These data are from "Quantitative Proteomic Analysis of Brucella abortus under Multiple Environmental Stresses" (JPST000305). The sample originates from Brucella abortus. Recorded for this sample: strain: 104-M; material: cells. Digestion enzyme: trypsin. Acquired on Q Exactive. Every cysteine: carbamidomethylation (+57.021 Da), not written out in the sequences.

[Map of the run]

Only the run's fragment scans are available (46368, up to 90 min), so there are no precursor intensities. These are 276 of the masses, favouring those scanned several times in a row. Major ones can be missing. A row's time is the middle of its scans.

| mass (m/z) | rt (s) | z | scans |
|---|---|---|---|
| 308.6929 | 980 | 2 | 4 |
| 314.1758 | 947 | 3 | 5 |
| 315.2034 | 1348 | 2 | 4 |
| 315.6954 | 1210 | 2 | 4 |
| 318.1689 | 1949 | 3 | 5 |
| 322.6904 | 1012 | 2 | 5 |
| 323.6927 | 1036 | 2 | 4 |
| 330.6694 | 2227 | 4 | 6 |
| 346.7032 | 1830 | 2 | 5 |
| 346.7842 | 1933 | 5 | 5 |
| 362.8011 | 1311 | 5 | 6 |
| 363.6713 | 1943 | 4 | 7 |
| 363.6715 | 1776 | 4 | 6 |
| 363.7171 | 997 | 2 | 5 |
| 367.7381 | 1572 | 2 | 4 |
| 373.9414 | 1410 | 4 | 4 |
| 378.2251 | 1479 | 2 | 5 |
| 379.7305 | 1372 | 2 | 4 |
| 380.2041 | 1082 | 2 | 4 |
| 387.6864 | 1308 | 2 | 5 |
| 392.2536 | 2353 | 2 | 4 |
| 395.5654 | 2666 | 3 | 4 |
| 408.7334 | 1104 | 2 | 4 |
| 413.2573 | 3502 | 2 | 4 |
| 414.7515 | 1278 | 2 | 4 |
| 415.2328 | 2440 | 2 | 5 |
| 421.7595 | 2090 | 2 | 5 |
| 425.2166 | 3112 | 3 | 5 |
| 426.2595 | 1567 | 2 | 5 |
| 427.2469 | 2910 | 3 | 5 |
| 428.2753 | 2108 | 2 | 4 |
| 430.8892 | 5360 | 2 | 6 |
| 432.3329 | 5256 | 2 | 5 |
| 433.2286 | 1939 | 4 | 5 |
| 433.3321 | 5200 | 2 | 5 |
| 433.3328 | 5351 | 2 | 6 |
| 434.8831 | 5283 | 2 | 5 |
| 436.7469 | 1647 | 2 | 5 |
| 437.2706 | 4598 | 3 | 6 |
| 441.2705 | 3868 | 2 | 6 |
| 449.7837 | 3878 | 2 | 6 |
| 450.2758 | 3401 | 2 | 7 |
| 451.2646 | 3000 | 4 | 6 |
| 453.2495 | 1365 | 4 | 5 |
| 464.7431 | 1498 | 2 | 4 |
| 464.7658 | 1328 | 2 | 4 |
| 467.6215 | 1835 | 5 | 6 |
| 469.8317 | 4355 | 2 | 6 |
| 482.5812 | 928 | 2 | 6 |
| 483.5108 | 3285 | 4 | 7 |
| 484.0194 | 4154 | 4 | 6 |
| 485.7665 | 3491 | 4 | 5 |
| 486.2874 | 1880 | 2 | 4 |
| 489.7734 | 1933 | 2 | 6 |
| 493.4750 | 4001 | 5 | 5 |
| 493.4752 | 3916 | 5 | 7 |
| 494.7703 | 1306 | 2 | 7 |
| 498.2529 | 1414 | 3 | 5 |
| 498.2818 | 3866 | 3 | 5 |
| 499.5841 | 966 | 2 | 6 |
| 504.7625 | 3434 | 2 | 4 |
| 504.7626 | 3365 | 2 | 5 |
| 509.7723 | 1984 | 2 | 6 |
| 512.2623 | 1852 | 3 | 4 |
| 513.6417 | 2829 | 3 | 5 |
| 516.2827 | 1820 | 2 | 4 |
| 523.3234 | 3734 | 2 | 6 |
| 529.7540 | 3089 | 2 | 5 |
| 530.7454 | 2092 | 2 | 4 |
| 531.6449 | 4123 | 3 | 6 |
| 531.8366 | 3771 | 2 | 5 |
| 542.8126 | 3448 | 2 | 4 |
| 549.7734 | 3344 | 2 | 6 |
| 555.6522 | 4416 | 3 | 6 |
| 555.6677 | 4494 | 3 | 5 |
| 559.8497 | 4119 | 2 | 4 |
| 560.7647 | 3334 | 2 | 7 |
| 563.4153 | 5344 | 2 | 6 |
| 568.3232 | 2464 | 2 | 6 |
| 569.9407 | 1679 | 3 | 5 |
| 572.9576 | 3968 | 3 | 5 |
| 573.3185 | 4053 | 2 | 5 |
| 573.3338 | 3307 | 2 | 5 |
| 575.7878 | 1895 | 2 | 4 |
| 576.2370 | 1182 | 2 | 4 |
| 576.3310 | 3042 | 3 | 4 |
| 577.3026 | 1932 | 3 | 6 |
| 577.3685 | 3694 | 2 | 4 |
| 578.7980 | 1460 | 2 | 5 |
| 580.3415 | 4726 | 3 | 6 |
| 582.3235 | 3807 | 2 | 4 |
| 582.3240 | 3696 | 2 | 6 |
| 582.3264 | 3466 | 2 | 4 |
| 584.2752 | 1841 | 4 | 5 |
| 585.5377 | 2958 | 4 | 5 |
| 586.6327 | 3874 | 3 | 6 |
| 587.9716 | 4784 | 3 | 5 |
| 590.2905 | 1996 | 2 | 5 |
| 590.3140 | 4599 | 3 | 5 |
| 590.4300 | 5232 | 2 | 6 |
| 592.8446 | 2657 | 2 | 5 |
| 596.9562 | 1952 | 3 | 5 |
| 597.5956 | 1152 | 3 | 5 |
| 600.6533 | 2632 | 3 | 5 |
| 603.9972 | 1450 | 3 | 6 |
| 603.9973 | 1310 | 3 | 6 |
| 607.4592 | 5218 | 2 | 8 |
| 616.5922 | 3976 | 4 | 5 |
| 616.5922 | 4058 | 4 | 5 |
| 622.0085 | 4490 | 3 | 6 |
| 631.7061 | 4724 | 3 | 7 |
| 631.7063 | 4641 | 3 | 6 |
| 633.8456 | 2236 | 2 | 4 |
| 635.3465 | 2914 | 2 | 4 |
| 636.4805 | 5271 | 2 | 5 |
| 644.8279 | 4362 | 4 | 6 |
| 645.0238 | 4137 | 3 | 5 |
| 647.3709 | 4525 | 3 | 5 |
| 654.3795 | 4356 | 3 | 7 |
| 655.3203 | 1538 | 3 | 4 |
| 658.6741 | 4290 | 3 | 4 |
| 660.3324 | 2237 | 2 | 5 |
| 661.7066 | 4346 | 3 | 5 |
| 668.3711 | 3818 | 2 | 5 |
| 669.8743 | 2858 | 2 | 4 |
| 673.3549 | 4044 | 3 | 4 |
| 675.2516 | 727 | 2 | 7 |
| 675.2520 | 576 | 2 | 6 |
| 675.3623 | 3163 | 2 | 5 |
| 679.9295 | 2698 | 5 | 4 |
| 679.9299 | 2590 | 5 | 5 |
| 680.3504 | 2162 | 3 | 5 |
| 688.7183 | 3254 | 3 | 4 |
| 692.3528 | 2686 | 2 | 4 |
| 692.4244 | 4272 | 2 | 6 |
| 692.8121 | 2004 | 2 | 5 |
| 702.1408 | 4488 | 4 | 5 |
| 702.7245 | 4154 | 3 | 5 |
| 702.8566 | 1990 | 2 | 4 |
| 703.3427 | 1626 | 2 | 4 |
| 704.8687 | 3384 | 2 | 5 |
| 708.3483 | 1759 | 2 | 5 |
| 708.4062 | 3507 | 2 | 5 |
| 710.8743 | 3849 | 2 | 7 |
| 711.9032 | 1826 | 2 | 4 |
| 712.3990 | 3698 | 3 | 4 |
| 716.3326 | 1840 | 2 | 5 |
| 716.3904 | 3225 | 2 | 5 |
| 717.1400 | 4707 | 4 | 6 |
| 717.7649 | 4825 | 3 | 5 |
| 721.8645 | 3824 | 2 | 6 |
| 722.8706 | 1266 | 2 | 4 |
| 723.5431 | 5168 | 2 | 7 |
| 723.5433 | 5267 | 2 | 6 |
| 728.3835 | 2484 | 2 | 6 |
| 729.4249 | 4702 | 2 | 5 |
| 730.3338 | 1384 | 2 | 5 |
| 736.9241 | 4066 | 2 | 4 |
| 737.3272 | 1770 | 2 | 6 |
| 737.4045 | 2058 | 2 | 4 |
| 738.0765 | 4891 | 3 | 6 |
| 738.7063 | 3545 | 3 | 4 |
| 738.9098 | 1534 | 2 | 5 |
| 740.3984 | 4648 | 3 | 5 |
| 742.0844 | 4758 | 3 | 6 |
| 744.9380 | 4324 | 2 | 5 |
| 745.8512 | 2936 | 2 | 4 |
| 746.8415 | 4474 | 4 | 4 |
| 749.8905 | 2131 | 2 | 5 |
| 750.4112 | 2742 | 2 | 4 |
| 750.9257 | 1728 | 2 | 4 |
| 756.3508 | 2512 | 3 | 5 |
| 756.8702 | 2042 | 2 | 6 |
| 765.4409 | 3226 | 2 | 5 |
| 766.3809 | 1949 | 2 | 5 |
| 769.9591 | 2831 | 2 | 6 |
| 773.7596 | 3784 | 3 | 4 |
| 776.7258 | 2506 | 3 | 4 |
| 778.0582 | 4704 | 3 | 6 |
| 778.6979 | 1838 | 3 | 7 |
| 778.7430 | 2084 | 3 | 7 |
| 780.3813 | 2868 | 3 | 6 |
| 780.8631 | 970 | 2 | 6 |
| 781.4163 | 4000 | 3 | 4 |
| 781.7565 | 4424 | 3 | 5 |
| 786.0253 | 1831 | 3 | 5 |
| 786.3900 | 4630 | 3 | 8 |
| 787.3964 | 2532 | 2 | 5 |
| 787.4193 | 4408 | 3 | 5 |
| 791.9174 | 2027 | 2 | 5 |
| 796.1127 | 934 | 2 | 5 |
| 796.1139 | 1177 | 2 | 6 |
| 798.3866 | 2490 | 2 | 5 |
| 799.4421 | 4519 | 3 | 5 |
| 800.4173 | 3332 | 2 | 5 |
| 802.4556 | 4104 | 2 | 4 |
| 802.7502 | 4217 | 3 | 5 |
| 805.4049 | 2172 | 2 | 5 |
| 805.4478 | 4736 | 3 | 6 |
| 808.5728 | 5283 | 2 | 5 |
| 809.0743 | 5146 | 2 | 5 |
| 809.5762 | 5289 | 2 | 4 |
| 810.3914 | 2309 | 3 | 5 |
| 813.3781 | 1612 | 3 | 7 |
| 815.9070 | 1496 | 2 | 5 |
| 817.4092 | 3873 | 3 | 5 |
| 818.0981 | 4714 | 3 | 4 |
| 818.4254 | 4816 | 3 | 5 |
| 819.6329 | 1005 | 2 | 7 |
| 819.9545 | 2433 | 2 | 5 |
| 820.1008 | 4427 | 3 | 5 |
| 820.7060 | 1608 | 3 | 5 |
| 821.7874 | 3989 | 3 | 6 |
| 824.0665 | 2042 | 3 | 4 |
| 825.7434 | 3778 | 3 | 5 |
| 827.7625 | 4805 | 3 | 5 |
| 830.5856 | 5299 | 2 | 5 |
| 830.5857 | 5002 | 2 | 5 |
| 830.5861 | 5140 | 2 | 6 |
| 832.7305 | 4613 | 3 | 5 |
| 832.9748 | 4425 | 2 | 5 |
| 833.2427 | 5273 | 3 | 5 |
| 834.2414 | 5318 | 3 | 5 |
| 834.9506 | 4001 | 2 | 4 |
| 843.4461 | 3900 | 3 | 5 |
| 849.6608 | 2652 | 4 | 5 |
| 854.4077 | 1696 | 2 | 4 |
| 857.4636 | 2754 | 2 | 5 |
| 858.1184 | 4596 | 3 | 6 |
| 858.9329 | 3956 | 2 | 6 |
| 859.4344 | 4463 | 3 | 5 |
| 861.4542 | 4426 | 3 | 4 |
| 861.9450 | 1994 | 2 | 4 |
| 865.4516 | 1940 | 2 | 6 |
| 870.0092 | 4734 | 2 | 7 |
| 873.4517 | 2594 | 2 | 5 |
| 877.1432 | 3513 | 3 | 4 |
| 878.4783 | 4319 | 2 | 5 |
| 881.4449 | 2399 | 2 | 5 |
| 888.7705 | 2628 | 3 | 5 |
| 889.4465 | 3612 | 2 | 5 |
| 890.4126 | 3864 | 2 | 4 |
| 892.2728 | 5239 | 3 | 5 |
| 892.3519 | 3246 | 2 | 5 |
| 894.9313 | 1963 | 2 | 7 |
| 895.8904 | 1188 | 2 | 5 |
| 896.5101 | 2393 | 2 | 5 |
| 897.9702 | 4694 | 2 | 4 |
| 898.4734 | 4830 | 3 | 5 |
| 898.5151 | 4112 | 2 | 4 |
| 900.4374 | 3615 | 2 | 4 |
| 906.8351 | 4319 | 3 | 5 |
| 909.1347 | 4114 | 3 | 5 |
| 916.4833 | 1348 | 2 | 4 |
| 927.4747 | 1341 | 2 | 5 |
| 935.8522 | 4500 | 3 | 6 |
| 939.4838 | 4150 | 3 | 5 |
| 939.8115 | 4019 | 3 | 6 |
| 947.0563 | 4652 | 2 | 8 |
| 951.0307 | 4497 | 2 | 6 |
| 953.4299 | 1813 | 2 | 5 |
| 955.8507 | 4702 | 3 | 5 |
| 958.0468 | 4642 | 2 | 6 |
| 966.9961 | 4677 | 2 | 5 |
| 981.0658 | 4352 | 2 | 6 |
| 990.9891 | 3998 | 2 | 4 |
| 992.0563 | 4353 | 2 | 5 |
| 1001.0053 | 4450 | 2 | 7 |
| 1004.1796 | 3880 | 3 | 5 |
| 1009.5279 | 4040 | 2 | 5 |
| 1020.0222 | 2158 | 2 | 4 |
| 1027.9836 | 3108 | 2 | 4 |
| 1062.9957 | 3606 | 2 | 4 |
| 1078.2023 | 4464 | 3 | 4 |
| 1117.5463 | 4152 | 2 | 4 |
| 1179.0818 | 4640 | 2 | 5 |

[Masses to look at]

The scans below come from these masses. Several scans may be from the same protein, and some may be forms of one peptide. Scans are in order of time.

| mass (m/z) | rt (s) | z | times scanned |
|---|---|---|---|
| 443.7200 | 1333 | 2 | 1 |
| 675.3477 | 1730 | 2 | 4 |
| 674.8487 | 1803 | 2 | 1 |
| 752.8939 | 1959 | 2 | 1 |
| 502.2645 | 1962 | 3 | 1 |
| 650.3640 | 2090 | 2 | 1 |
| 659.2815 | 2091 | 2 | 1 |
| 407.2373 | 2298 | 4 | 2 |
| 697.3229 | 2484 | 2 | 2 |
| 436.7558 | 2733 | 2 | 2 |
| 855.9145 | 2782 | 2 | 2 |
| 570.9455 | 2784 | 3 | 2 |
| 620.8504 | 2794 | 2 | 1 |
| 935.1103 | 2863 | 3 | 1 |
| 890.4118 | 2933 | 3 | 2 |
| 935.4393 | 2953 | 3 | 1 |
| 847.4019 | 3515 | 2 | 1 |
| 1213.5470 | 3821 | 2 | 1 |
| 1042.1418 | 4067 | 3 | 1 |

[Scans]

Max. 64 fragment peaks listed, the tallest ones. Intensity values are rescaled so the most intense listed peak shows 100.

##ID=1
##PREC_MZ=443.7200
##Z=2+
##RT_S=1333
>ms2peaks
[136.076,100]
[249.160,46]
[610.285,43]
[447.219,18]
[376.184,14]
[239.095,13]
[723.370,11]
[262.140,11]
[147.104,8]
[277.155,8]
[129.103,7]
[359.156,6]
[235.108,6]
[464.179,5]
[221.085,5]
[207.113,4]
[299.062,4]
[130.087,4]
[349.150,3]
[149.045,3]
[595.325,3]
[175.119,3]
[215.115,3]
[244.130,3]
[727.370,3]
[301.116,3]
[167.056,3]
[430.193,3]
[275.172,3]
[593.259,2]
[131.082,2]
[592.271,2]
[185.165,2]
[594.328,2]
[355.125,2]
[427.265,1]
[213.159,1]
Peak labels: {"262.14": "y2 +DK", "376.18": "y3 +N", "447.22": "y4 +A", "610.29": "y5 +Y", "723.37": "y6 +L", "277.16": "b2 +YL", "129.10": "y1-H2O", "130.09": "y1-NH3", "244.13": "y2-H2O", "359.16": "y3-NH3", "430.19": "y4-NH3", "592.27": "y5-H2O", "593.26": "y5-NH3", "249.16": "a2", "207.11": "int. YA-CO", "235.11": "int. YA", "301.12": "int. AND", "349.15": "int. YAN", "464.18": "int. YAND", "136.08": "immonium Y"}
Candidate: YLYANDK (0.99)
Protein: Nitrous-oxide reductase (nosZ, Q576Z2)

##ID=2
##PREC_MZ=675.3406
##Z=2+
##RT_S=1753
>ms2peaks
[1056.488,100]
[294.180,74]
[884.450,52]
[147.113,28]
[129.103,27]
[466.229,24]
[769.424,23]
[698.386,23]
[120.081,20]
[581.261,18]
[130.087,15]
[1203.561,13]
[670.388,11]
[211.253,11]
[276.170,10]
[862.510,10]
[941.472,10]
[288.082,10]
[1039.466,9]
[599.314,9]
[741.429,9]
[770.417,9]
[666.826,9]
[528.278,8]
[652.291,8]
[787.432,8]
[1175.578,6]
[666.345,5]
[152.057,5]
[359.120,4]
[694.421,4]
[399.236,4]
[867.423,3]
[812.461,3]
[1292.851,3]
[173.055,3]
Peak labels: {"147.11": "y1 +K", "294.18": "y2 +F", "466.23": "y4 +GD", "581.26": "y5 +N[+0.9840]", "652.29": "y6 +A", "399.24": "b3 +RIE", "528.28": "b4 +E", "599.31": "b5 +A", "698.39": "b6 +V", "769.42": "b7 +A", "884.45": "b8 +N[+0.9840]", "941.47": "b9 +G", "1056.49": "b10 +D", "1203.56": "b11 +F", "129.10": "y1-H2O", "130.09": "y1-NH3", "276.17": "y2-H2O", "1175.58": "y11-H2O", "867.42": "b8-NH3", "1039.47": "b10-NH3", "670.39": "a6", "741.43": "a7", "666.35": "precursor-H2O^2", "666.83": "precursor-NH3^2", "173.06": "int. N[+0.9840]G", "288.08": "int. N[+0.9840]GD", "359.12": "int. AN[+0.9840]GD", "120.08": "immonium F"}
Candidate: RIEEAVAN[+0.9840]GDFK (0.99)
Protein: Nitrous-oxide reductase (nosZ, Q576Z2)

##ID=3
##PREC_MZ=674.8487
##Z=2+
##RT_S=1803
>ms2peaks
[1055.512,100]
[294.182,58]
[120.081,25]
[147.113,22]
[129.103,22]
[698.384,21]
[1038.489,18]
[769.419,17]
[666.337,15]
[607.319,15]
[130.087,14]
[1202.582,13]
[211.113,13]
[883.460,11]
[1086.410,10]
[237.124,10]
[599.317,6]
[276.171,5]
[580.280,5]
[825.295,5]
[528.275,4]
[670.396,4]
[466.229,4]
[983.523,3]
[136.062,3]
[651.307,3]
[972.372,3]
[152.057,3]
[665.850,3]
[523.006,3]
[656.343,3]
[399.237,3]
Compared with scan 2, the neutral mass is about 0.98 Da lighter. Recurring here: scan 2's b3, b4, b5, b6, b7, y1, y2 and y4. Moved by the same mass: that scan's b8 to 883.46, b10 to 1055.51, b11 to 1202.58, y5 to 580.28, y6 to 651.31.
Peak labels: {"147.11": "y1 +K", "294.18": "y2 +F", "466.23": "y4 +GD", "580.28": "y5 +N", "651.31": "y6 +A", "399.24": "b3 +RIE", "528.28": "b4 +E", "599.32": "b5 +A", "698.38": "b6 +V", "769.42": "b7 +A", "883.46": "b8 +N", "1055.51": "b10 +GD", "1202.58": "b11 +F", "129.10": "y1-H2O", "130.09": "y1-NH3", "276.17": "y2-H2O", "1038.49": "b10-NH3", "665.85": "precursor-H2O^2", "666.34": "precursor-NH3^2", "120.08": "immonium F"}
Candidate: RIEEAVANGDFK (0.99)
Protein: Nitrous-oxide reductase (nosZ, Q576Z2)

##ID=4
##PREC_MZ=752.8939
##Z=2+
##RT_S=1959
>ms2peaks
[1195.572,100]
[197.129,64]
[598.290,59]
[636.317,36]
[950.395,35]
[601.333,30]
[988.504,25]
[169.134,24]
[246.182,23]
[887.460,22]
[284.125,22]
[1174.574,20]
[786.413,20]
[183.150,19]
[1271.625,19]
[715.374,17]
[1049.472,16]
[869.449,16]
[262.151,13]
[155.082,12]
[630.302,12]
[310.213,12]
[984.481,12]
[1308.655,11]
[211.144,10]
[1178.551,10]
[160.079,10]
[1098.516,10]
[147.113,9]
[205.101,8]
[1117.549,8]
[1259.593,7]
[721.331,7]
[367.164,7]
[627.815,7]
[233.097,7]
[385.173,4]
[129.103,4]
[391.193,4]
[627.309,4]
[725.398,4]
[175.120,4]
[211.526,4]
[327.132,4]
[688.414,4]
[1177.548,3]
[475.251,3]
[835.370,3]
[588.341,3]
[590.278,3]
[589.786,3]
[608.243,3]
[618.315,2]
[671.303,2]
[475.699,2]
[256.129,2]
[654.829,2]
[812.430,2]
Peak labels: {"147.11": "y1 +K", "246.18": "y2 +V", "475.25": "y4 +ND", "588.34": "y5 +L", "725.40": "y6 +H", "812.43": "y7 +S", "869.45": "y8 +G", "984.48": "y9 +D", "1098.52": "y10 +N", "1195.57": "y11 +P", "598.29": "y11^2", "1308.66": "y12 +I", "654.83": "y12^2", "197.13": "b2 +VP", "310.21": "b3 +I", "1259.59": "b12", "630.30": "b12^2", "129.10": "y1-H2O", "1178.55": "y11-NH3", "169.13": "a2", "183.15": "int. PI-CO", "211.14": "int. PI", "327.13": "int. PND", "608.24": "int. PNDGSH"}
Candidate: VPIPNDGSHLNDVK (0.99)
Protein: Nitrous-oxide reductase (nosZ, Q576Z2)
Likely also present: MTPGETTANPIESR (2+, m/z 752.36): y1 175.12, b2 233.10, y2 262.15, y3 391.19, y5 601.33, y6 715.37, y7 786.41, y8 887.46, y9 988.50, y10 1117.55, y11 1174.57, y12 1271.63

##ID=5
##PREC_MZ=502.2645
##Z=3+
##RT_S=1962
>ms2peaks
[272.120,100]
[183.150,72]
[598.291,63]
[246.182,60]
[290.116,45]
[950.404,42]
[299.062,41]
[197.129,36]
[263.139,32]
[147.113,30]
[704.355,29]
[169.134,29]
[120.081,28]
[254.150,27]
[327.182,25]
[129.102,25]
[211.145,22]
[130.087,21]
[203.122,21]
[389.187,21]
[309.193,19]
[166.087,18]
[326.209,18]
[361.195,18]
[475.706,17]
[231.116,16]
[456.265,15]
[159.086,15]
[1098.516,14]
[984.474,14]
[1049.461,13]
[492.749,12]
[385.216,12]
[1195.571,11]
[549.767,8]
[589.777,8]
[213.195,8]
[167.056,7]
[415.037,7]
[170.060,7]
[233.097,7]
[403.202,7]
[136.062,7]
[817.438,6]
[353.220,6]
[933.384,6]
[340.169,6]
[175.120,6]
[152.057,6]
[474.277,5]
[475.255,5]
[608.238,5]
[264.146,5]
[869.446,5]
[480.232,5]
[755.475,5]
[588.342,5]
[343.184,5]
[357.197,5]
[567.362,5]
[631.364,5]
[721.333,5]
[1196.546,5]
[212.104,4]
Same neutral mass as scan 4, at another charge and at about the same time. Recurring here: that scan's y2, y4, y5, y8, y9, y10, y11 and y11^2.
Peak labels: {"147.11": "y1 +K", "246.18": "y2 +V", "475.26": "y4 +ND", "588.34": "y5 +L", "869.45": "y8 +GSH", "984.47": "y9 +D", "492.75": "y9^2", "1098.52": "y10 +N", "549.77": "y10^2", "1195.57": "y11 +P", "598.29": "y11^2", "197.13": "b2 +VP", "129.10": "y1-H2O", "130.09": "y1-NH3", "589.78": "y11-NH3^2", "169.13": "a2"}
Candidate: VPIPNDGSHLNDVK (0.99)
Protein: Nitrous-oxide reductase (nosZ, Q576Z2)

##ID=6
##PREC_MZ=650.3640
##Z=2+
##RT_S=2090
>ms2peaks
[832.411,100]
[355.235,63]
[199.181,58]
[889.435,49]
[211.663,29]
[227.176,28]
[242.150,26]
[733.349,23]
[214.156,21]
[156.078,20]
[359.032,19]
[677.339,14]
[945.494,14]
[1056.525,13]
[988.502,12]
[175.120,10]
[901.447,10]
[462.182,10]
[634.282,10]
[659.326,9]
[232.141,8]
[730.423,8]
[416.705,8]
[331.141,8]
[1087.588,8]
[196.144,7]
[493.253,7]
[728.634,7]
Peak labels: {"156.08": "y1 +H", "493.25": "y4 +HTV", "832.41": "y7 +PNQ", "416.71": "y7^2", "945.49": "y8 +L", "227.18": "b2 +II", "355.24": "b3 +Q", "1056.53": "y9-NH3", "199.18": "a2", "214.16": "int. IQ-CO", "242.15": "int. IQ", "677.34": "int. PNQHTV"}
Candidate: IIQLPNQHTVH (0.99)
Protein: Nitrous-oxide reductase (nosZ, Q576Z2)

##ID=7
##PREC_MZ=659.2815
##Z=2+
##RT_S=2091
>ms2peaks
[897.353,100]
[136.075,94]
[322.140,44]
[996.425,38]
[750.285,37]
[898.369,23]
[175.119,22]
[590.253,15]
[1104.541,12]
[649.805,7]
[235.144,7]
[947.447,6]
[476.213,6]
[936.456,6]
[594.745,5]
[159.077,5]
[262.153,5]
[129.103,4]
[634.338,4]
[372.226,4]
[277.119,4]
Peak labels: {"175.12": "y1 +R", "476.21": "y4 +GED", "590.25": "y5 +N", "750.29": "y6 +C", "897.35": "y7 +F", "996.43": "y8 +V", "159.08": "b2 +TG", "322.14": "b3 +Y", "136.08": "immonium Y"}
Candidate: TGYVFCNGEDR (0.99)
Protein: Nitrous-oxide reductase (nosZ, Q576Z2)

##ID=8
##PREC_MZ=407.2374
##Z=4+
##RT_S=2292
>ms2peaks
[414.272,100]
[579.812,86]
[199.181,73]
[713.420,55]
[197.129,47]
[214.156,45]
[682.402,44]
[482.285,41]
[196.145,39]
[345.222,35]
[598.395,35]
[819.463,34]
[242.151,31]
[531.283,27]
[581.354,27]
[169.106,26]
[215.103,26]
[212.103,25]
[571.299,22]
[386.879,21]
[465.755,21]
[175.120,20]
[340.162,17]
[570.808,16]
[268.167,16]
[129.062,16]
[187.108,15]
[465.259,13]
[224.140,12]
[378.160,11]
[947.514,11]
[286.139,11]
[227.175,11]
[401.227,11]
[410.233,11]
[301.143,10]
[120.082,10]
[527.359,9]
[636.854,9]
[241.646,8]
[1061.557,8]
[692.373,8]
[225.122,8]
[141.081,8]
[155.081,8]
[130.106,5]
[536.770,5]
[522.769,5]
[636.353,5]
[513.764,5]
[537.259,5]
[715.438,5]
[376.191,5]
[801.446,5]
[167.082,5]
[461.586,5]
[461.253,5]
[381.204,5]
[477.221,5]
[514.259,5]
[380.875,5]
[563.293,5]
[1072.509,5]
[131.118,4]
Compared with scan 6, this peptide measures about 326.21 Da heavier. Shared peaks include that scan's b2. Shifted by that mass, divided by the ion's charge: scan 6's y1 to 482.29 (y4 here), y4 to 819.46 (y7 here), y7^2 to 579.81 (y10^2 here).
Peak labels: {"175.12": "y1 +R", "345.22": "y3 +GL", "482.29": "y4 +H", "241.65": "y4^2", "581.35": "y5 +V", "682.40": "y6 +T", "819.46": "y7 +H", "410.23": "y7^2", "947.51": "y8 +Q", "1061.56": "y9 +N", "531.28": "y9^2", "579.81": "y10^2 +P", "386.88": "y10^3", "636.35": "y11^2 +L", "227.18": "b2 +II", "465.26": "y4-NH3", "801.45": "y7-H2O", "401.23": "y7-H2O^2", "465.76": "y8-NH3^2", "522.77": "y9-NH3^2", "570.81": "y10-H2O^2", "571.30": "y10-NH3^2", "199.18": "a2", "212.10": "int. PN", "214.16": "int. IQ-CO", "242.15": "int. IQ", "340.16": "int. PNQ", "477.22": "int. PNQH"}
Candidate: IIQLPNQHTVHGLR (0.99)
Protein: Nitrous-oxide reductase (nosZ, Q576Z2)

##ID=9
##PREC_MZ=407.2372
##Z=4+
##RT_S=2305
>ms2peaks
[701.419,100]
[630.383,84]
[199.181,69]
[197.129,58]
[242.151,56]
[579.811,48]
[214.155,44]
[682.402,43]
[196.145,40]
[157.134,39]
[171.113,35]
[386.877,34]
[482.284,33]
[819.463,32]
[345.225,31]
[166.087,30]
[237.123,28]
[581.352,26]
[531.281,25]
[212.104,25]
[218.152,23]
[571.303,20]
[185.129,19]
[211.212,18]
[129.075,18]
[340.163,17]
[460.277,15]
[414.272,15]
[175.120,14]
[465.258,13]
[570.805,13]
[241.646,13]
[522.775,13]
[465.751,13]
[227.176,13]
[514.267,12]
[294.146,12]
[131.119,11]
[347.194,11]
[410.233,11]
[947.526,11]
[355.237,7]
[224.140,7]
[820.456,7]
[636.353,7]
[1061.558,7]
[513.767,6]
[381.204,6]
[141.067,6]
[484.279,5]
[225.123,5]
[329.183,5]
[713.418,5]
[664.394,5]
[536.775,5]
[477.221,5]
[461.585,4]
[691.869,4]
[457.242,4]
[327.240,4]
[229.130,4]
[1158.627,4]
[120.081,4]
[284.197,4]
Same precursor as scan 8 and at about the same time. The peaks in common include scan 8's y7, y7^2, y8, y9, y9^2, y10^2, y10^3 and y11^2.
Peak labels: {"175.12": "y1 +R", "345.23": "y3 +GL", "482.28": "y4 +H", "241.65": "y4^2", "581.35": "y5 +V", "682.40": "y6 +T", "819.46": "y7 +H", "410.23": "y7^2", "947.53": "y8 +Q", "1061.56": "y9 +N", "531.28": "y9^2", "1158.63": "y10 +P", "579.81": "y10^2", "386.88": "y10^3", "636.35": "y11^2 +L", "227.18": "b2 +II", "355.24": "b3 +Q", "465.26": "y4-NH3", "664.39": "y6-H2O", "465.75": "y8-NH3^2", "522.78": "y9-NH3^2", "570.81": "y10-H2O^2", "571.30": "y10-NH3^2", "691.87": "y12-NH3^2", "199.18": "a2", "327.24": "a3", "340.16": "int. PNQ", "477.22": "int. PNQH"}
Candidate: IIQLPNQHTVHGLR (0.99)
Protein: Nitrous-oxide reductase (nosZ, Q576Z2)

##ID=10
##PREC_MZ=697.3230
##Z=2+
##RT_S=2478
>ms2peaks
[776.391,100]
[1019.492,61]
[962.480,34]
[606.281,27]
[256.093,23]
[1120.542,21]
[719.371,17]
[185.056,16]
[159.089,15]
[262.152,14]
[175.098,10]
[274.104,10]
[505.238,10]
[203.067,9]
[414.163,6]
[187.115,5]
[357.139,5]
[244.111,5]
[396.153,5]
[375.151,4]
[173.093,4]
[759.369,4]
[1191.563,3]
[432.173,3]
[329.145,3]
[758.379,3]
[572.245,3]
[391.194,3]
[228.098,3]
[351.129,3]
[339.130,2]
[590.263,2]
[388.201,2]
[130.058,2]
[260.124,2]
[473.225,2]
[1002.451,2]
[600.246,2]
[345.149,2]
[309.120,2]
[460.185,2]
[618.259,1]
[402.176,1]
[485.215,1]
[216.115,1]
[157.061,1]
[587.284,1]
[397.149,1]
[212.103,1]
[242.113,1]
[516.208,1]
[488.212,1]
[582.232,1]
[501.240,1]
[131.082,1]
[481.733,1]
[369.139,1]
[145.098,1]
Peak labels: {"262.15": "y2 +SR", "391.19": "y3 +E", "505.24": "y4 +N", "606.28": "y5 +T", "719.37": "y6 +L", "776.39": "y7 +G", "962.48": "y8 +W", "1019.49": "y9 +G", "1120.54": "y10 +T", "203.07": "b2 +DS", "274.10": "b3 +A", "375.15": "b4 +T", "432.17": "b5 +G", "618.26": "b6 +W", "488.21": "y4-NH3", "758.38": "y7-H2O", "759.37": "y7-NH3", "473.23": "y8-NH3^2", "501.24": "y9-H2O^2", "587.28": "y11-H2O^2", "185.06": "b2-H2O", "256.09": "b3-H2O", "357.14": "b4-H2O", "414.16": "b5-H2O", "600.25": "b6-H2O", "145.10": "int. AT-CO", "173.09": "int. AT", "216.12": "int. GW-CO", "242.11": "int. SAT-H2O", "244.11": "int. GW", "260.12": "int. SAT", "402.18": "int. TGWG"}
Candidate: DSATGWGLTNESR (0.99)
Protein: Nitrous-oxide reductase (nosZ, Q576Z2)

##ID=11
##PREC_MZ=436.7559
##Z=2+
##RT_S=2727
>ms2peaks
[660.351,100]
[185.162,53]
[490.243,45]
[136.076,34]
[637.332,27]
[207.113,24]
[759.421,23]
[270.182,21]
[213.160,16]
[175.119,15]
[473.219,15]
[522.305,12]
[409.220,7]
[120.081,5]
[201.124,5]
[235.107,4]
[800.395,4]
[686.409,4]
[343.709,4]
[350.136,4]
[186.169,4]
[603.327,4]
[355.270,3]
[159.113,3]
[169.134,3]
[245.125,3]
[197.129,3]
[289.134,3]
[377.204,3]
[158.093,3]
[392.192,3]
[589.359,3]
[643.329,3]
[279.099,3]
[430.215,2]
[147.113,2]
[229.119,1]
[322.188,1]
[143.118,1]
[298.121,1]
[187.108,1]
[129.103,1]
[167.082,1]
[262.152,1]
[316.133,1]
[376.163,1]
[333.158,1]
Peak labels: {"175.12": "y1 +R", "490.24": "y4 +PSM", "603.33": "y5 +L", "660.35": "y6 +G", "759.42": "y7 +V", "213.16": "b2 +IV", "270.18": "b3 +G", "158.09": "y1-NH3", "289.13": "y2-NH3", "376.16": "y3-NH3", "473.22": "y4-NH3", "643.33": "y6-NH3", "298.12": "int. PSM-H2O", "316.13": "int. PSM"}
Candidate: IVGLPSMR (0.99)
Protein: Nitrous-oxide reductase (nosZ, Q576Z2)
Likely also present: AYDIFSR (2+, m/z 436.22): b2 235.11, y2 262.15, b3 350.14, y3 409.22, y4 522.31, y5 637.33, y6 800.40

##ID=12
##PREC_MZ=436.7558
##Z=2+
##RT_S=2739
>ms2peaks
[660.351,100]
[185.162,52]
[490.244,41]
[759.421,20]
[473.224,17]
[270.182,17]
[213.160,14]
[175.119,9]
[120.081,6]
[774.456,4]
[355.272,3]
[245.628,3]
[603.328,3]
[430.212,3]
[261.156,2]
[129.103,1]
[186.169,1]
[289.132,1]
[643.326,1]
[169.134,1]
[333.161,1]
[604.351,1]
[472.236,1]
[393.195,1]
Same precursor as scan 11 and at about the same time. The peaks in common include scan 11's b2, b3, y1, y4, y5, y6 and y7.
Peak labels: {"175.12": "y1 +R", "393.20": "y3 +SM", "490.24": "y4 +P", "245.63": "y4^2", "603.33": "y5 +L", "660.35": "y6 +G", "759.42": "y7 +V", "213.16": "b2 +IV", "270.18": "b3 +G", "289.13": "y2-NH3", "472.24": "y4-H2O", "643.33": "y6-NH3"}
Candidate: IVGLPSMR (0.99)
Protein: Nitrous-oxide reductase (nosZ, Q576Z2)

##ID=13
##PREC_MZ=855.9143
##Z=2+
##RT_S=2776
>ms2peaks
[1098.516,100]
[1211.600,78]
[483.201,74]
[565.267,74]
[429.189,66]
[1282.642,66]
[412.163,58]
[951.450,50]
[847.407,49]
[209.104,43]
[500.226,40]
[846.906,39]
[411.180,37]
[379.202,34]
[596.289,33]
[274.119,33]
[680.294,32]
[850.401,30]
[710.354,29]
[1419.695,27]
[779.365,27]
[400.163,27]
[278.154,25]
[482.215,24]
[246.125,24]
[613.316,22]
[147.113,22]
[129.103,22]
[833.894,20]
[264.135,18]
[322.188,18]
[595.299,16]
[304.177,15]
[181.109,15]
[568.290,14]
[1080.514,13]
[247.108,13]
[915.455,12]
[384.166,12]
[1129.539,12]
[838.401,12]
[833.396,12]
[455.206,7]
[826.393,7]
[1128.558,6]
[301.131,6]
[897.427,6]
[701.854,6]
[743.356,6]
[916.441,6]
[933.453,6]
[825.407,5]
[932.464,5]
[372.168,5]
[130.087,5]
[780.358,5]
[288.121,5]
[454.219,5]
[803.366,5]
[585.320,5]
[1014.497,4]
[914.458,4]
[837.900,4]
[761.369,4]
Peak labels: {"147.11": "y1 +K", "278.15": "y2 +M", "379.20": "y3 +T", "565.27": "y5 +GE", "680.29": "y6 +D", "779.37": "y7 +V", "850.40": "y8 +A", "951.45": "y9 +T", "1098.52": "y10 +F", "1211.60": "y11 +I", "1282.64": "y12 +A", "1419.70": "y13 +H", "710.35": "y13^2", "429.19": "b3 +QYH", "500.23": "b4 +A", "613.32": "b5 +I", "932.46": "b8 +FTA", "129.10": "y1-H2O", "130.09": "y1-NH3", "1080.51": "y10-H2O", "274.12": "b2-H2O", "411.18": "b3-H2O", "412.16": "b3-NH3", "482.22": "b4-H2O", "483.20": "b4-NH3", "595.30": "b5-H2O", "596.29": "b5-NH3", "743.36": "b6-NH3", "914.46": "b8-H2O", "1128.56": "b10-H2O", "1129.54": "b10-NH3", "264.14": "a2", "585.32": "a5", "846.91": "precursor-H2O^2", "847.41": "precursor-NH3^2", "181.11": "int. HA-CO", "209.10": "int. HA", "288.12": "int. GET", "301.13": "int. YH", "322.19": "int. HAI", "372.17": "int. YHA"}
Candidate: QYHAIFTAVDGETMK (0.99)
Protein: Nitrous-oxide reductase (nosZ, Q576Z2)

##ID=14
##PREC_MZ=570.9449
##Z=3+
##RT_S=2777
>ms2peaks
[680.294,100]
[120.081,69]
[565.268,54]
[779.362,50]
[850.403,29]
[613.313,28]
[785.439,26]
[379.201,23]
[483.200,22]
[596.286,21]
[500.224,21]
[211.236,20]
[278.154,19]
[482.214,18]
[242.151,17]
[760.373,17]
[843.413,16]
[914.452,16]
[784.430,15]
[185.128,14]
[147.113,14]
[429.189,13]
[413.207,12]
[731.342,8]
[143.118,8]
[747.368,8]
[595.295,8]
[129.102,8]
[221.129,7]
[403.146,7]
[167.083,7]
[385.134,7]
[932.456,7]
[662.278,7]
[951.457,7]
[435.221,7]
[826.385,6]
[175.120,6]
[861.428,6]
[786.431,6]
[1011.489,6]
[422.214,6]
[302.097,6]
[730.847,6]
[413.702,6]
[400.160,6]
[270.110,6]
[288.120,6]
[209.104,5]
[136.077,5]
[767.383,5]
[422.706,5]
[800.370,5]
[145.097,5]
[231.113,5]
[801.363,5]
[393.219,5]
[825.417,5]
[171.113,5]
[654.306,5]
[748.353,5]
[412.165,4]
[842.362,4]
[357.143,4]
The same neutral mass as scan 13, in a different charge state and at about the same time. Shared peaks include scan 13's y1, y2, y3, y5, y6, y7, y8 and y9.
Peak labels: {"147.11": "y1 +K", "278.15": "y2 +M", "379.20": "y3 +T", "565.27": "y5 +GE", "680.29": "y6 +D", "779.36": "y7 +V", "850.40": "y8 +A", "951.46": "y9 +T", "429.19": "b3 +QYH", "500.22": "b4 +A", "613.31": "b5 +I", "760.37": "b6 +F", "861.43": "b7 +T", "932.46": "b8 +A", "129.10": "y1-H2O", "662.28": "y6-H2O", "412.17": "b3-NH3", "482.21": "b4-H2O", "483.20": "b4-NH3", "595.30": "b5-H2O", "596.29": "b5-NH3", "843.41": "b7-H2O", "422.21": "b7-H2O^2", "422.71": "b7-NH3^2", "914.45": "b8-H2O", "143.12": "int. AV-CO", "171.11": "int. AV", "185.13": "int. AI", "209.10": "int. HA", "270.11": "int. GET-H2O", "288.12": "int. GET", "302.10": "int. DGE", "403.15": "int. DGET", "120.08": "immonium F", "136.08": "immonium Y"}
Candidate: QYHAIFTAVDGETMK (0.99)
Protein: Nitrous-oxide reductase (nosZ, Q576Z2)

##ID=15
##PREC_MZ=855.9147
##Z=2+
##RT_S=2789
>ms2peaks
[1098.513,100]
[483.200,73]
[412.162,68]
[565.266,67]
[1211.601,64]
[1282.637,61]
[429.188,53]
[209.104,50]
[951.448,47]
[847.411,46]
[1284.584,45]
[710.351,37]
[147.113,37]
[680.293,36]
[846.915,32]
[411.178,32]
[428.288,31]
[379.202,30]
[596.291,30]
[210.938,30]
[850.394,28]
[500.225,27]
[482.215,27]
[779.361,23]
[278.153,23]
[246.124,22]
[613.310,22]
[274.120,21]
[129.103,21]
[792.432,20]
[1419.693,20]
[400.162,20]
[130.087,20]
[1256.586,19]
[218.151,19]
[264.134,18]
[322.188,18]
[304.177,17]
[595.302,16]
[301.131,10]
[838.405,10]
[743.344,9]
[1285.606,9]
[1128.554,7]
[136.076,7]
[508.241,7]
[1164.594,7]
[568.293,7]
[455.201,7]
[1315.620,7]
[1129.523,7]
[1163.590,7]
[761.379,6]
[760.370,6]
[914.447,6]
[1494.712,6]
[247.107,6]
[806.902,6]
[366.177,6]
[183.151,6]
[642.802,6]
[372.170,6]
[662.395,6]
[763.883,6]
The same precursor as scan 13 and at about the same time. Recurring here: that scan's y7, y8, y9, y10, y11, y12, y13 and y13^2.
Peak labels: {"147.11": "y1 +K", "278.15": "y2 +M", "379.20": "y3 +T", "508.24": "y4 +E", "565.27": "y5 +G", "680.29": "y6 +D", "779.36": "y7 +V", "850.39": "y8 +A", "951.45": "y9 +T", "1098.51": "y10 +F", "1211.60": "y11 +I", "1282.64": "y12 +A", "1419.69": "y13 +H", "710.35": "y13^2", "429.19": "b3 +QYH", "500.23": "b4 +A", "613.31": "b5 +I", "129.10": "y1-H2O", "130.09": "y1-NH3", "274.12": "b2-H2O", "411.18": "b3-H2O", "412.16": "b3-NH3", "482.22": "b4-H2O", "483.20": "b4-NH3", "595.30": "b5-H2O", "914.45": "b8-H2O", "1128.55": "b10-H2O", "1129.52": "b10-NH3", "264.13": "a2", "846.92": "precursor-H2O^2", "209.10": "int. HA", "301.13": "int. YH", "322.19": "int. HAI", "372.17": "int. YHA", "136.08": "immonium Y", "847.41": "precursor-H2O^2 isotope"}
Candidate: QYHAIFTAVDGETMK (0.99)
Protein: Nitrous-oxide reductase (nosZ, Q576Z2)

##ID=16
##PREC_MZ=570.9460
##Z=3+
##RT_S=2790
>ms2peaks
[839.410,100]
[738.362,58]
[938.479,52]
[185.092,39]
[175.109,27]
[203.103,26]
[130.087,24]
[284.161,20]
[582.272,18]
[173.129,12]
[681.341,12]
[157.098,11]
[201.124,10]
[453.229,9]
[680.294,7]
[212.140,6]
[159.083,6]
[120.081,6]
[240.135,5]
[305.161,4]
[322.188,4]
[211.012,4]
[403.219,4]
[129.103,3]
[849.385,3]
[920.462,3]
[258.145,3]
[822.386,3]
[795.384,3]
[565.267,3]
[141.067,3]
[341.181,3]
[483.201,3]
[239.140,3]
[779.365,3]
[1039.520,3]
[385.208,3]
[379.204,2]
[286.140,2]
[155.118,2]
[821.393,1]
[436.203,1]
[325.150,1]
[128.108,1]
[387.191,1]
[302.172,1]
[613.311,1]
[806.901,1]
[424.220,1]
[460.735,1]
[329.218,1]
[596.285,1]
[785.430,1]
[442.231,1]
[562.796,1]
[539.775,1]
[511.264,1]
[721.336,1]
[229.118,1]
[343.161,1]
The same neutral mass as scan 15, at another charge and at about the same time. Recurring here: scan 15's b5, y3, y5, y6 and y7.
Peak labels: {"379.20": "y3 +TMK", "565.27": "y5 +GE", "680.29": "y6 +D", "779.37": "y7 +V", "613.31": "b5", "129.10": "y1-H2O", "130.09": "y1-NH3", "483.20": "b4-NH3", "596.29": "b5-NH3", "120.08": "immonium F"}
Candidate: QYHAIFTAVDGETMK (0.90)
Protein: Nitrous-oxide reductase (nosZ, Q576Z2)

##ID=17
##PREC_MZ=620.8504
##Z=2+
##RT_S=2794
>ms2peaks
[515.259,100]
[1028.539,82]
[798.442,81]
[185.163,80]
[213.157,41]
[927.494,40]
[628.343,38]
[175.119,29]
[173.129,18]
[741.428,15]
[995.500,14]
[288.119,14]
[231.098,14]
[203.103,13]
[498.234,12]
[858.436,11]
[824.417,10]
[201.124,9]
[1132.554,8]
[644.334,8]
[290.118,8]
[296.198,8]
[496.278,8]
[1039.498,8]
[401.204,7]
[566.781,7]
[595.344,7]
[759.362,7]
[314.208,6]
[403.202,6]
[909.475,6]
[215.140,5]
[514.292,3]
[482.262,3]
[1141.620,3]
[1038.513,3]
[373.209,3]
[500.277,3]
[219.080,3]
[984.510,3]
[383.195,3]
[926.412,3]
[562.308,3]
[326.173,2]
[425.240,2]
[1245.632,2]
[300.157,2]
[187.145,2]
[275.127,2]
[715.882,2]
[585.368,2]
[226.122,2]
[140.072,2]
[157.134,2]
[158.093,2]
Peak labels: {"175.12": "y1 +R", "515.26": "y4 +PQD", "628.34": "y5 +L", "741.43": "y6 +L", "798.44": "y7 +G", "927.49": "y8 +E", "1028.54": "y9 +T", "1141.62": "y10 +L", "213.16": "b2 +VL", "314.21": "b3 +T", "500.28": "b5 +EG", "158.09": "y1-NH3", "498.23": "y4-NH3", "909.48": "y8-H2O", "562.31": "y10-H2O^2", "296.20": "b3-H2O", "425.24": "b4-H2O", "482.26": "b5-H2O", "595.34": "b6-H2O", "185.16": "a2", "187.15": "int. LT-CO", "203.10": "int. TE-CO", "215.14": "int. LT", "231.10": "int. TE", "288.12": "int. TEG", "300.16": "int. EGL", "401.20": "int. LTEG"}
Candidate: VLTEGLLPQDR (0.99)
Protein: Nitrous-oxide reductase (nosZ, Q576Z2)

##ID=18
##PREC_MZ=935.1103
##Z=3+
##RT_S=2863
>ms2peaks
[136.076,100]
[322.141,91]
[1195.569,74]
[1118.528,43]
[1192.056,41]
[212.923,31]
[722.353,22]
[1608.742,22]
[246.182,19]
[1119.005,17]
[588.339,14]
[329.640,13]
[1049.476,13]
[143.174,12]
Against scan 4, this peptide measures about 1298.54 Da heavier. The peaks in common include that scan's y2, y5 and y11. Shifted by that mass: that scan's b3 to 1608.74 (b14 here).
Peak labels: {"246.18": "y2 +VK", "588.34": "y5 +LND", "1195.57": "y11", "1118.53": "y20^2", "1192.06": "y21^2 +F", "322.14": "b3 +TGY", "1608.74": "b14", "136.08": "immonium Y"}
Candidate: TGYVFCNGEDRVPIPNDGSHLNDVK (0.90)
Protein: Nitrous-oxide reductase (nosZ, Q576Z2)

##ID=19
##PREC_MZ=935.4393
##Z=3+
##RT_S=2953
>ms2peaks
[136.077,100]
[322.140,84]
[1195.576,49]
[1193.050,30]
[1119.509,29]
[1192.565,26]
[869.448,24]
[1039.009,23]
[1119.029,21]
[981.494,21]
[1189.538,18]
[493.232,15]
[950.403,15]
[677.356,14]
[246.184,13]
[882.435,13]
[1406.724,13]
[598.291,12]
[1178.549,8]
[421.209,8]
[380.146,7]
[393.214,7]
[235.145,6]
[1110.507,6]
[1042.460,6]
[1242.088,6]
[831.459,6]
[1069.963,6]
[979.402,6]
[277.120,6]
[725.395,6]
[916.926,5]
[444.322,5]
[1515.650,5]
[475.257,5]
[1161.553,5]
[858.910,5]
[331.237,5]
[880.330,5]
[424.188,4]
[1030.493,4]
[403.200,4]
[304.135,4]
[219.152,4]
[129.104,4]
Relative to scan 18, the neutral mass is about 0.99 Da heavier. Shared peaks include scan 18's b3, y2 and y11. Moved by the same mass, divided by the ion's charge: scan 18's y20^2 to 1119.03, y21^2 to 1192.57.
Peak labels: {"246.18": "y2 +VK", "475.26": "y4 +ND", "725.40": "y6 +HL", "869.45": "y8 +GS", "1195.58": "y11 +PND", "598.29": "y11^2", "981.49": "y18^2", "1039.01": "y19^2 +N[+0.9840]", "1119.03": "y20^2 +C", "1192.57": "y21^2 +F", "1242.09": "y22^2 +V", "322.14": "b3 +TGY", "421.21": "b4 +V", "129.10": "y1-H2O", "1178.55": "y11-NH3", "1030.49": "y19-NH3^2", "1110.51": "y20-NH3^2", "304.14": "b3-H2O", "403.20": "b4-H2O", "393.21": "a4", "136.08": "immonium Y"}
Candidate: TGYVFCN[+0.9840]GEDRVPIPNDGSHLNDVK (0.90)
Protein: Nitrous-oxide reductase (nosZ, Q576Z2)

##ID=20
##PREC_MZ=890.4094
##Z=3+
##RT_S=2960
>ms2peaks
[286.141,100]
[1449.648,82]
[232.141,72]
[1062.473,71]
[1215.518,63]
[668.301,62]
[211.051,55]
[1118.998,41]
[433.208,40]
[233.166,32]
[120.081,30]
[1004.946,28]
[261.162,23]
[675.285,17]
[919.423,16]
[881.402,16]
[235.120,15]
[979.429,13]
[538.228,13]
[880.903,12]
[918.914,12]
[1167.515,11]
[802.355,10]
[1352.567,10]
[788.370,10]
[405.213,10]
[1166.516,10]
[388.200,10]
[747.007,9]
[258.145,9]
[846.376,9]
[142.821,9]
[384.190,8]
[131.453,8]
Peak labels: {"232.14": "y2 +GR", "668.30": "y6", "1215.52": "y11", "1352.57": "y12 +H", "1449.65": "y13 +P", "918.91": "y16^2 +LHH", "1004.95": "y18^2 +GD", "1062.47": "y19^2 +N[+0.9840]", "1119.00": "y20^2 +L", "286.14": "b3 +GDI", "433.21": "b4 +F", "258.15": "a3", "405.21": "a4", "235.12": "int. HP", "120.08": "immonium F", "919.42": "y16^2 isotope"}
Candidate: GDIFLN[+0.9840]GDLHHPHPSFTDGTYDGR (0.90)
Protein: Nitrous-oxide reductase (nosZ, Q576Z2)

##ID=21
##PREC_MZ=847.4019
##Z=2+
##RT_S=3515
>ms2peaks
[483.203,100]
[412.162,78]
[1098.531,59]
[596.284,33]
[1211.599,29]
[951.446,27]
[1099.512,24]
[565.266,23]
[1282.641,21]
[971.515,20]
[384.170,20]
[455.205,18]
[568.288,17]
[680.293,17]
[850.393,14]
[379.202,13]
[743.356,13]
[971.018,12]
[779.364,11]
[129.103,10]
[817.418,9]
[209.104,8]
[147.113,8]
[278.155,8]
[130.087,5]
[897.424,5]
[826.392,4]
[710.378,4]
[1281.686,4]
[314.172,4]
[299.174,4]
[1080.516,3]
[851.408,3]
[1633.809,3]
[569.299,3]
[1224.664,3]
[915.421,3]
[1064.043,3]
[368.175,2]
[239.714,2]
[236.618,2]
Compared with scan 14, the neutral mass is about 17.02 Da lighter. The peaks in common include scan 14's y1, y2, y3, y5, y6, y7, y8 and y9. Shifted by that mass: that scan's b3 to 412.16, b4 to 483.20, b5 to 596.28, b6 to 743.36.
Peak labels: {"147.11": "y1 +K", "278.16": "y2 +M", "379.20": "y3 +T", "565.27": "y5 +GE", "680.29": "y6 +D", "779.36": "y7 +V", "850.39": "y8 +A", "951.45": "y9 +T", "1211.60": "y11 +IF", "1282.64": "y12 +A", "412.16": "b3 +[-17.0265]-QYH", "483.20": "b4 +A", "596.28": "b5 +I", "743.36": "b6 +F", "129.10": "y1-H2O", "130.09": "y1-NH3", "1080.52": "y10-H2O", "826.39": "b7-H2O", "897.42": "b8-H2O", "384.17": "a3", "455.21": "a4", "568.29": "a5", "209.10": "int. HA"}
Candidate: [-17.0265]-QYHAIFTAVDGETMK (0.99)
Protein: Nitrous-oxide reductase (nosZ, Q576Z2)

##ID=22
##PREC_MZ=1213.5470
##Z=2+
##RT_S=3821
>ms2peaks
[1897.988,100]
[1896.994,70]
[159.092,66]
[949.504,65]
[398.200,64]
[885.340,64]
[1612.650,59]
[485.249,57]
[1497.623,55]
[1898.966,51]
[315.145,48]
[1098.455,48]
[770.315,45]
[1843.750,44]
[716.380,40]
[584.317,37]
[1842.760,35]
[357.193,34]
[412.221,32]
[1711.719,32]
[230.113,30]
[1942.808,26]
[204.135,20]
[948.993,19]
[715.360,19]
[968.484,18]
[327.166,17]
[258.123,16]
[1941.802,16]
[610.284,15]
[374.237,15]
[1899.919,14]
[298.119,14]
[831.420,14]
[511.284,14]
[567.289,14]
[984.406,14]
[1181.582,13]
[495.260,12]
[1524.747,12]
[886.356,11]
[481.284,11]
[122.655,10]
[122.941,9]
Peak labels: {"204.14": "y2 +GK", "495.26": "y4 +YQ", "610.28": "y5 +D", "770.32": "y6 +C", "885.34": "y7 +D", "984.41": "y8 +V", "1098.46": "y9 +N", "1497.62": "y13", "1612.65": "y14 +D", "1711.72": "y15 +V", "1842.76": "y16 +M", "1941.80": "y17 +V", "357.19": "b3 +VAW", "485.25": "b4 +Q", "584.32": "b5 +V", "715.36": "b6 +M", "567.29": "b5-NH3", "258.12": "int. AW", "315.15": "int. WQ", "159.09": "immonium W", "1843.75": "y16 isotope", "1942.81": "y17 isotope"}
Candidate: VAWQVMVDGNLDNVDCDYQGK (0.99)
Protein: Nitrous-oxide reductase (nosZ, Q576Z2)

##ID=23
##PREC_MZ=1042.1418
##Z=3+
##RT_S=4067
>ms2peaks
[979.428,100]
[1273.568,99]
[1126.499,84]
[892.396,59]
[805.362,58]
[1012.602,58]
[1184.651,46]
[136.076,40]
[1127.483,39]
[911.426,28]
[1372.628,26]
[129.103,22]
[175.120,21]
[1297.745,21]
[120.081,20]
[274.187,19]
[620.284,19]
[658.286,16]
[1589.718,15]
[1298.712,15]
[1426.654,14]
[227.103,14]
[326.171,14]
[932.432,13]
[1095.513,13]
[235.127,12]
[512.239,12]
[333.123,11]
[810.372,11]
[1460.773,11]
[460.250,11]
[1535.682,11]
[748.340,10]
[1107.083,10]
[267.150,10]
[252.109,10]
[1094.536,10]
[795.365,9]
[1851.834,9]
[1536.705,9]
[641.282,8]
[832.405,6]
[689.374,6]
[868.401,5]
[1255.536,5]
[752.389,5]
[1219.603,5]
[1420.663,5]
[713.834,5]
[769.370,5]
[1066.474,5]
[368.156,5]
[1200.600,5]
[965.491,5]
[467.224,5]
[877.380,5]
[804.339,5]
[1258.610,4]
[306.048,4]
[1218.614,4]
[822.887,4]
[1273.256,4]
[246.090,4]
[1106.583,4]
Peak labels: {"175.12": "y1 +R", "274.19": "y2 +V", "460.25": "y4 +GE", "620.28": "y5 +C", "748.34": "y6 +Q", "805.36": "y7 +G", "892.40": "y8 +S", "979.43": "y9 +S", "1126.50": "y10 +F", "1273.57": "y11 +F", "1372.63": "y12 +V", "1535.68": "y13 +Y", "246.09": "b3 +GGM", "333.12": "b4 +S", "658.29": "b7 +PEV", "1426.65": "b14", "713.83": "b14^2", "1589.72": "b15 +Y", "795.37": "b15^2", "1851.83": "b17 +YV", "1255.54": "y11-H2O", "769.37": "b8-NH3", "227.10": "int. PE", "326.17": "int. PEV", "512.24": "int. PGELD", "641.28": "int. PGELDE", "120.08": "immonium F", "136.08": "immonium Y"}
Candidate: GGMSPEVKPGELDEYYVFFSSGQCGEVR (0.99)
Protein: Nitrous-oxide reductase (nosZ, Q576Z2)

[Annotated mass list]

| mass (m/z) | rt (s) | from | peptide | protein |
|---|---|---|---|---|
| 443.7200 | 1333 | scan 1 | YLYANDK | nosZ |
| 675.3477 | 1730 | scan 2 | RIEEAVAN[+0.9840]GDFK | nosZ |
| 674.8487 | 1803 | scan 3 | RIEEAVANGDFK | nosZ |
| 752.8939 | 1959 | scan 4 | VPIPNDGSHLNDVK | nosZ |
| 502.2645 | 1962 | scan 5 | VPIPNDGSHLNDVK | nosZ |
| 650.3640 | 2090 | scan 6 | IIQLPNQHTVH | nosZ |
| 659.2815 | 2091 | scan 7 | TGYVFCNGEDR | nosZ |
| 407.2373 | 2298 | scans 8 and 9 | IIQLPNQHTVHGLR | nosZ |
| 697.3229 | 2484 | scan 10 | DSATGWGLTNESR | nosZ |
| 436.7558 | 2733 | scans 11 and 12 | IVGLPSMR | nosZ |
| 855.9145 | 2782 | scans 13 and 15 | QYHAIFTAVDGETMK | nosZ |
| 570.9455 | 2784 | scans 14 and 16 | QYHAIFTAVDGETMK | nosZ |
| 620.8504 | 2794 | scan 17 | VLTEGLLPQDR | nosZ |
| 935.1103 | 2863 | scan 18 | TGYVFCNGEDRVPIPNDGSHLNDVK | nosZ |
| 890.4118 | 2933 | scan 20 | GDIFLN[+0.9840]GDLHHPHPSFTDGTYDGR | nosZ |
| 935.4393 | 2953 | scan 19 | TGYVFCN[+0.9840]GEDRVPIPNDGSHLNDVK | nosZ |
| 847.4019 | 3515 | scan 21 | [-17.0265]-QYHAIFTAVDGETMK | nosZ |
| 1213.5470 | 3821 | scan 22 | VAWQVMVDGNLDNVDCDYQGK | nosZ |
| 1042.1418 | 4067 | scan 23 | GGMSPEVKPGELDEYYVFFSSGQCGEVR | nosZ |

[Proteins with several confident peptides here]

- Scans 1, 2, 3, 4, 5, 6, 7, 8, 9, 10, 11, 12, 13, 14, 15, 16, 17, 18, 19, 20, 21, 22 and 23: 14 peptides of Nitrous-oxide reductase (nosZ, Q576Z2). These scans cover residues 50-85, 96-108, 110-120, 127-157, 175-188, 195-255 and 288-299 of its 639 residues.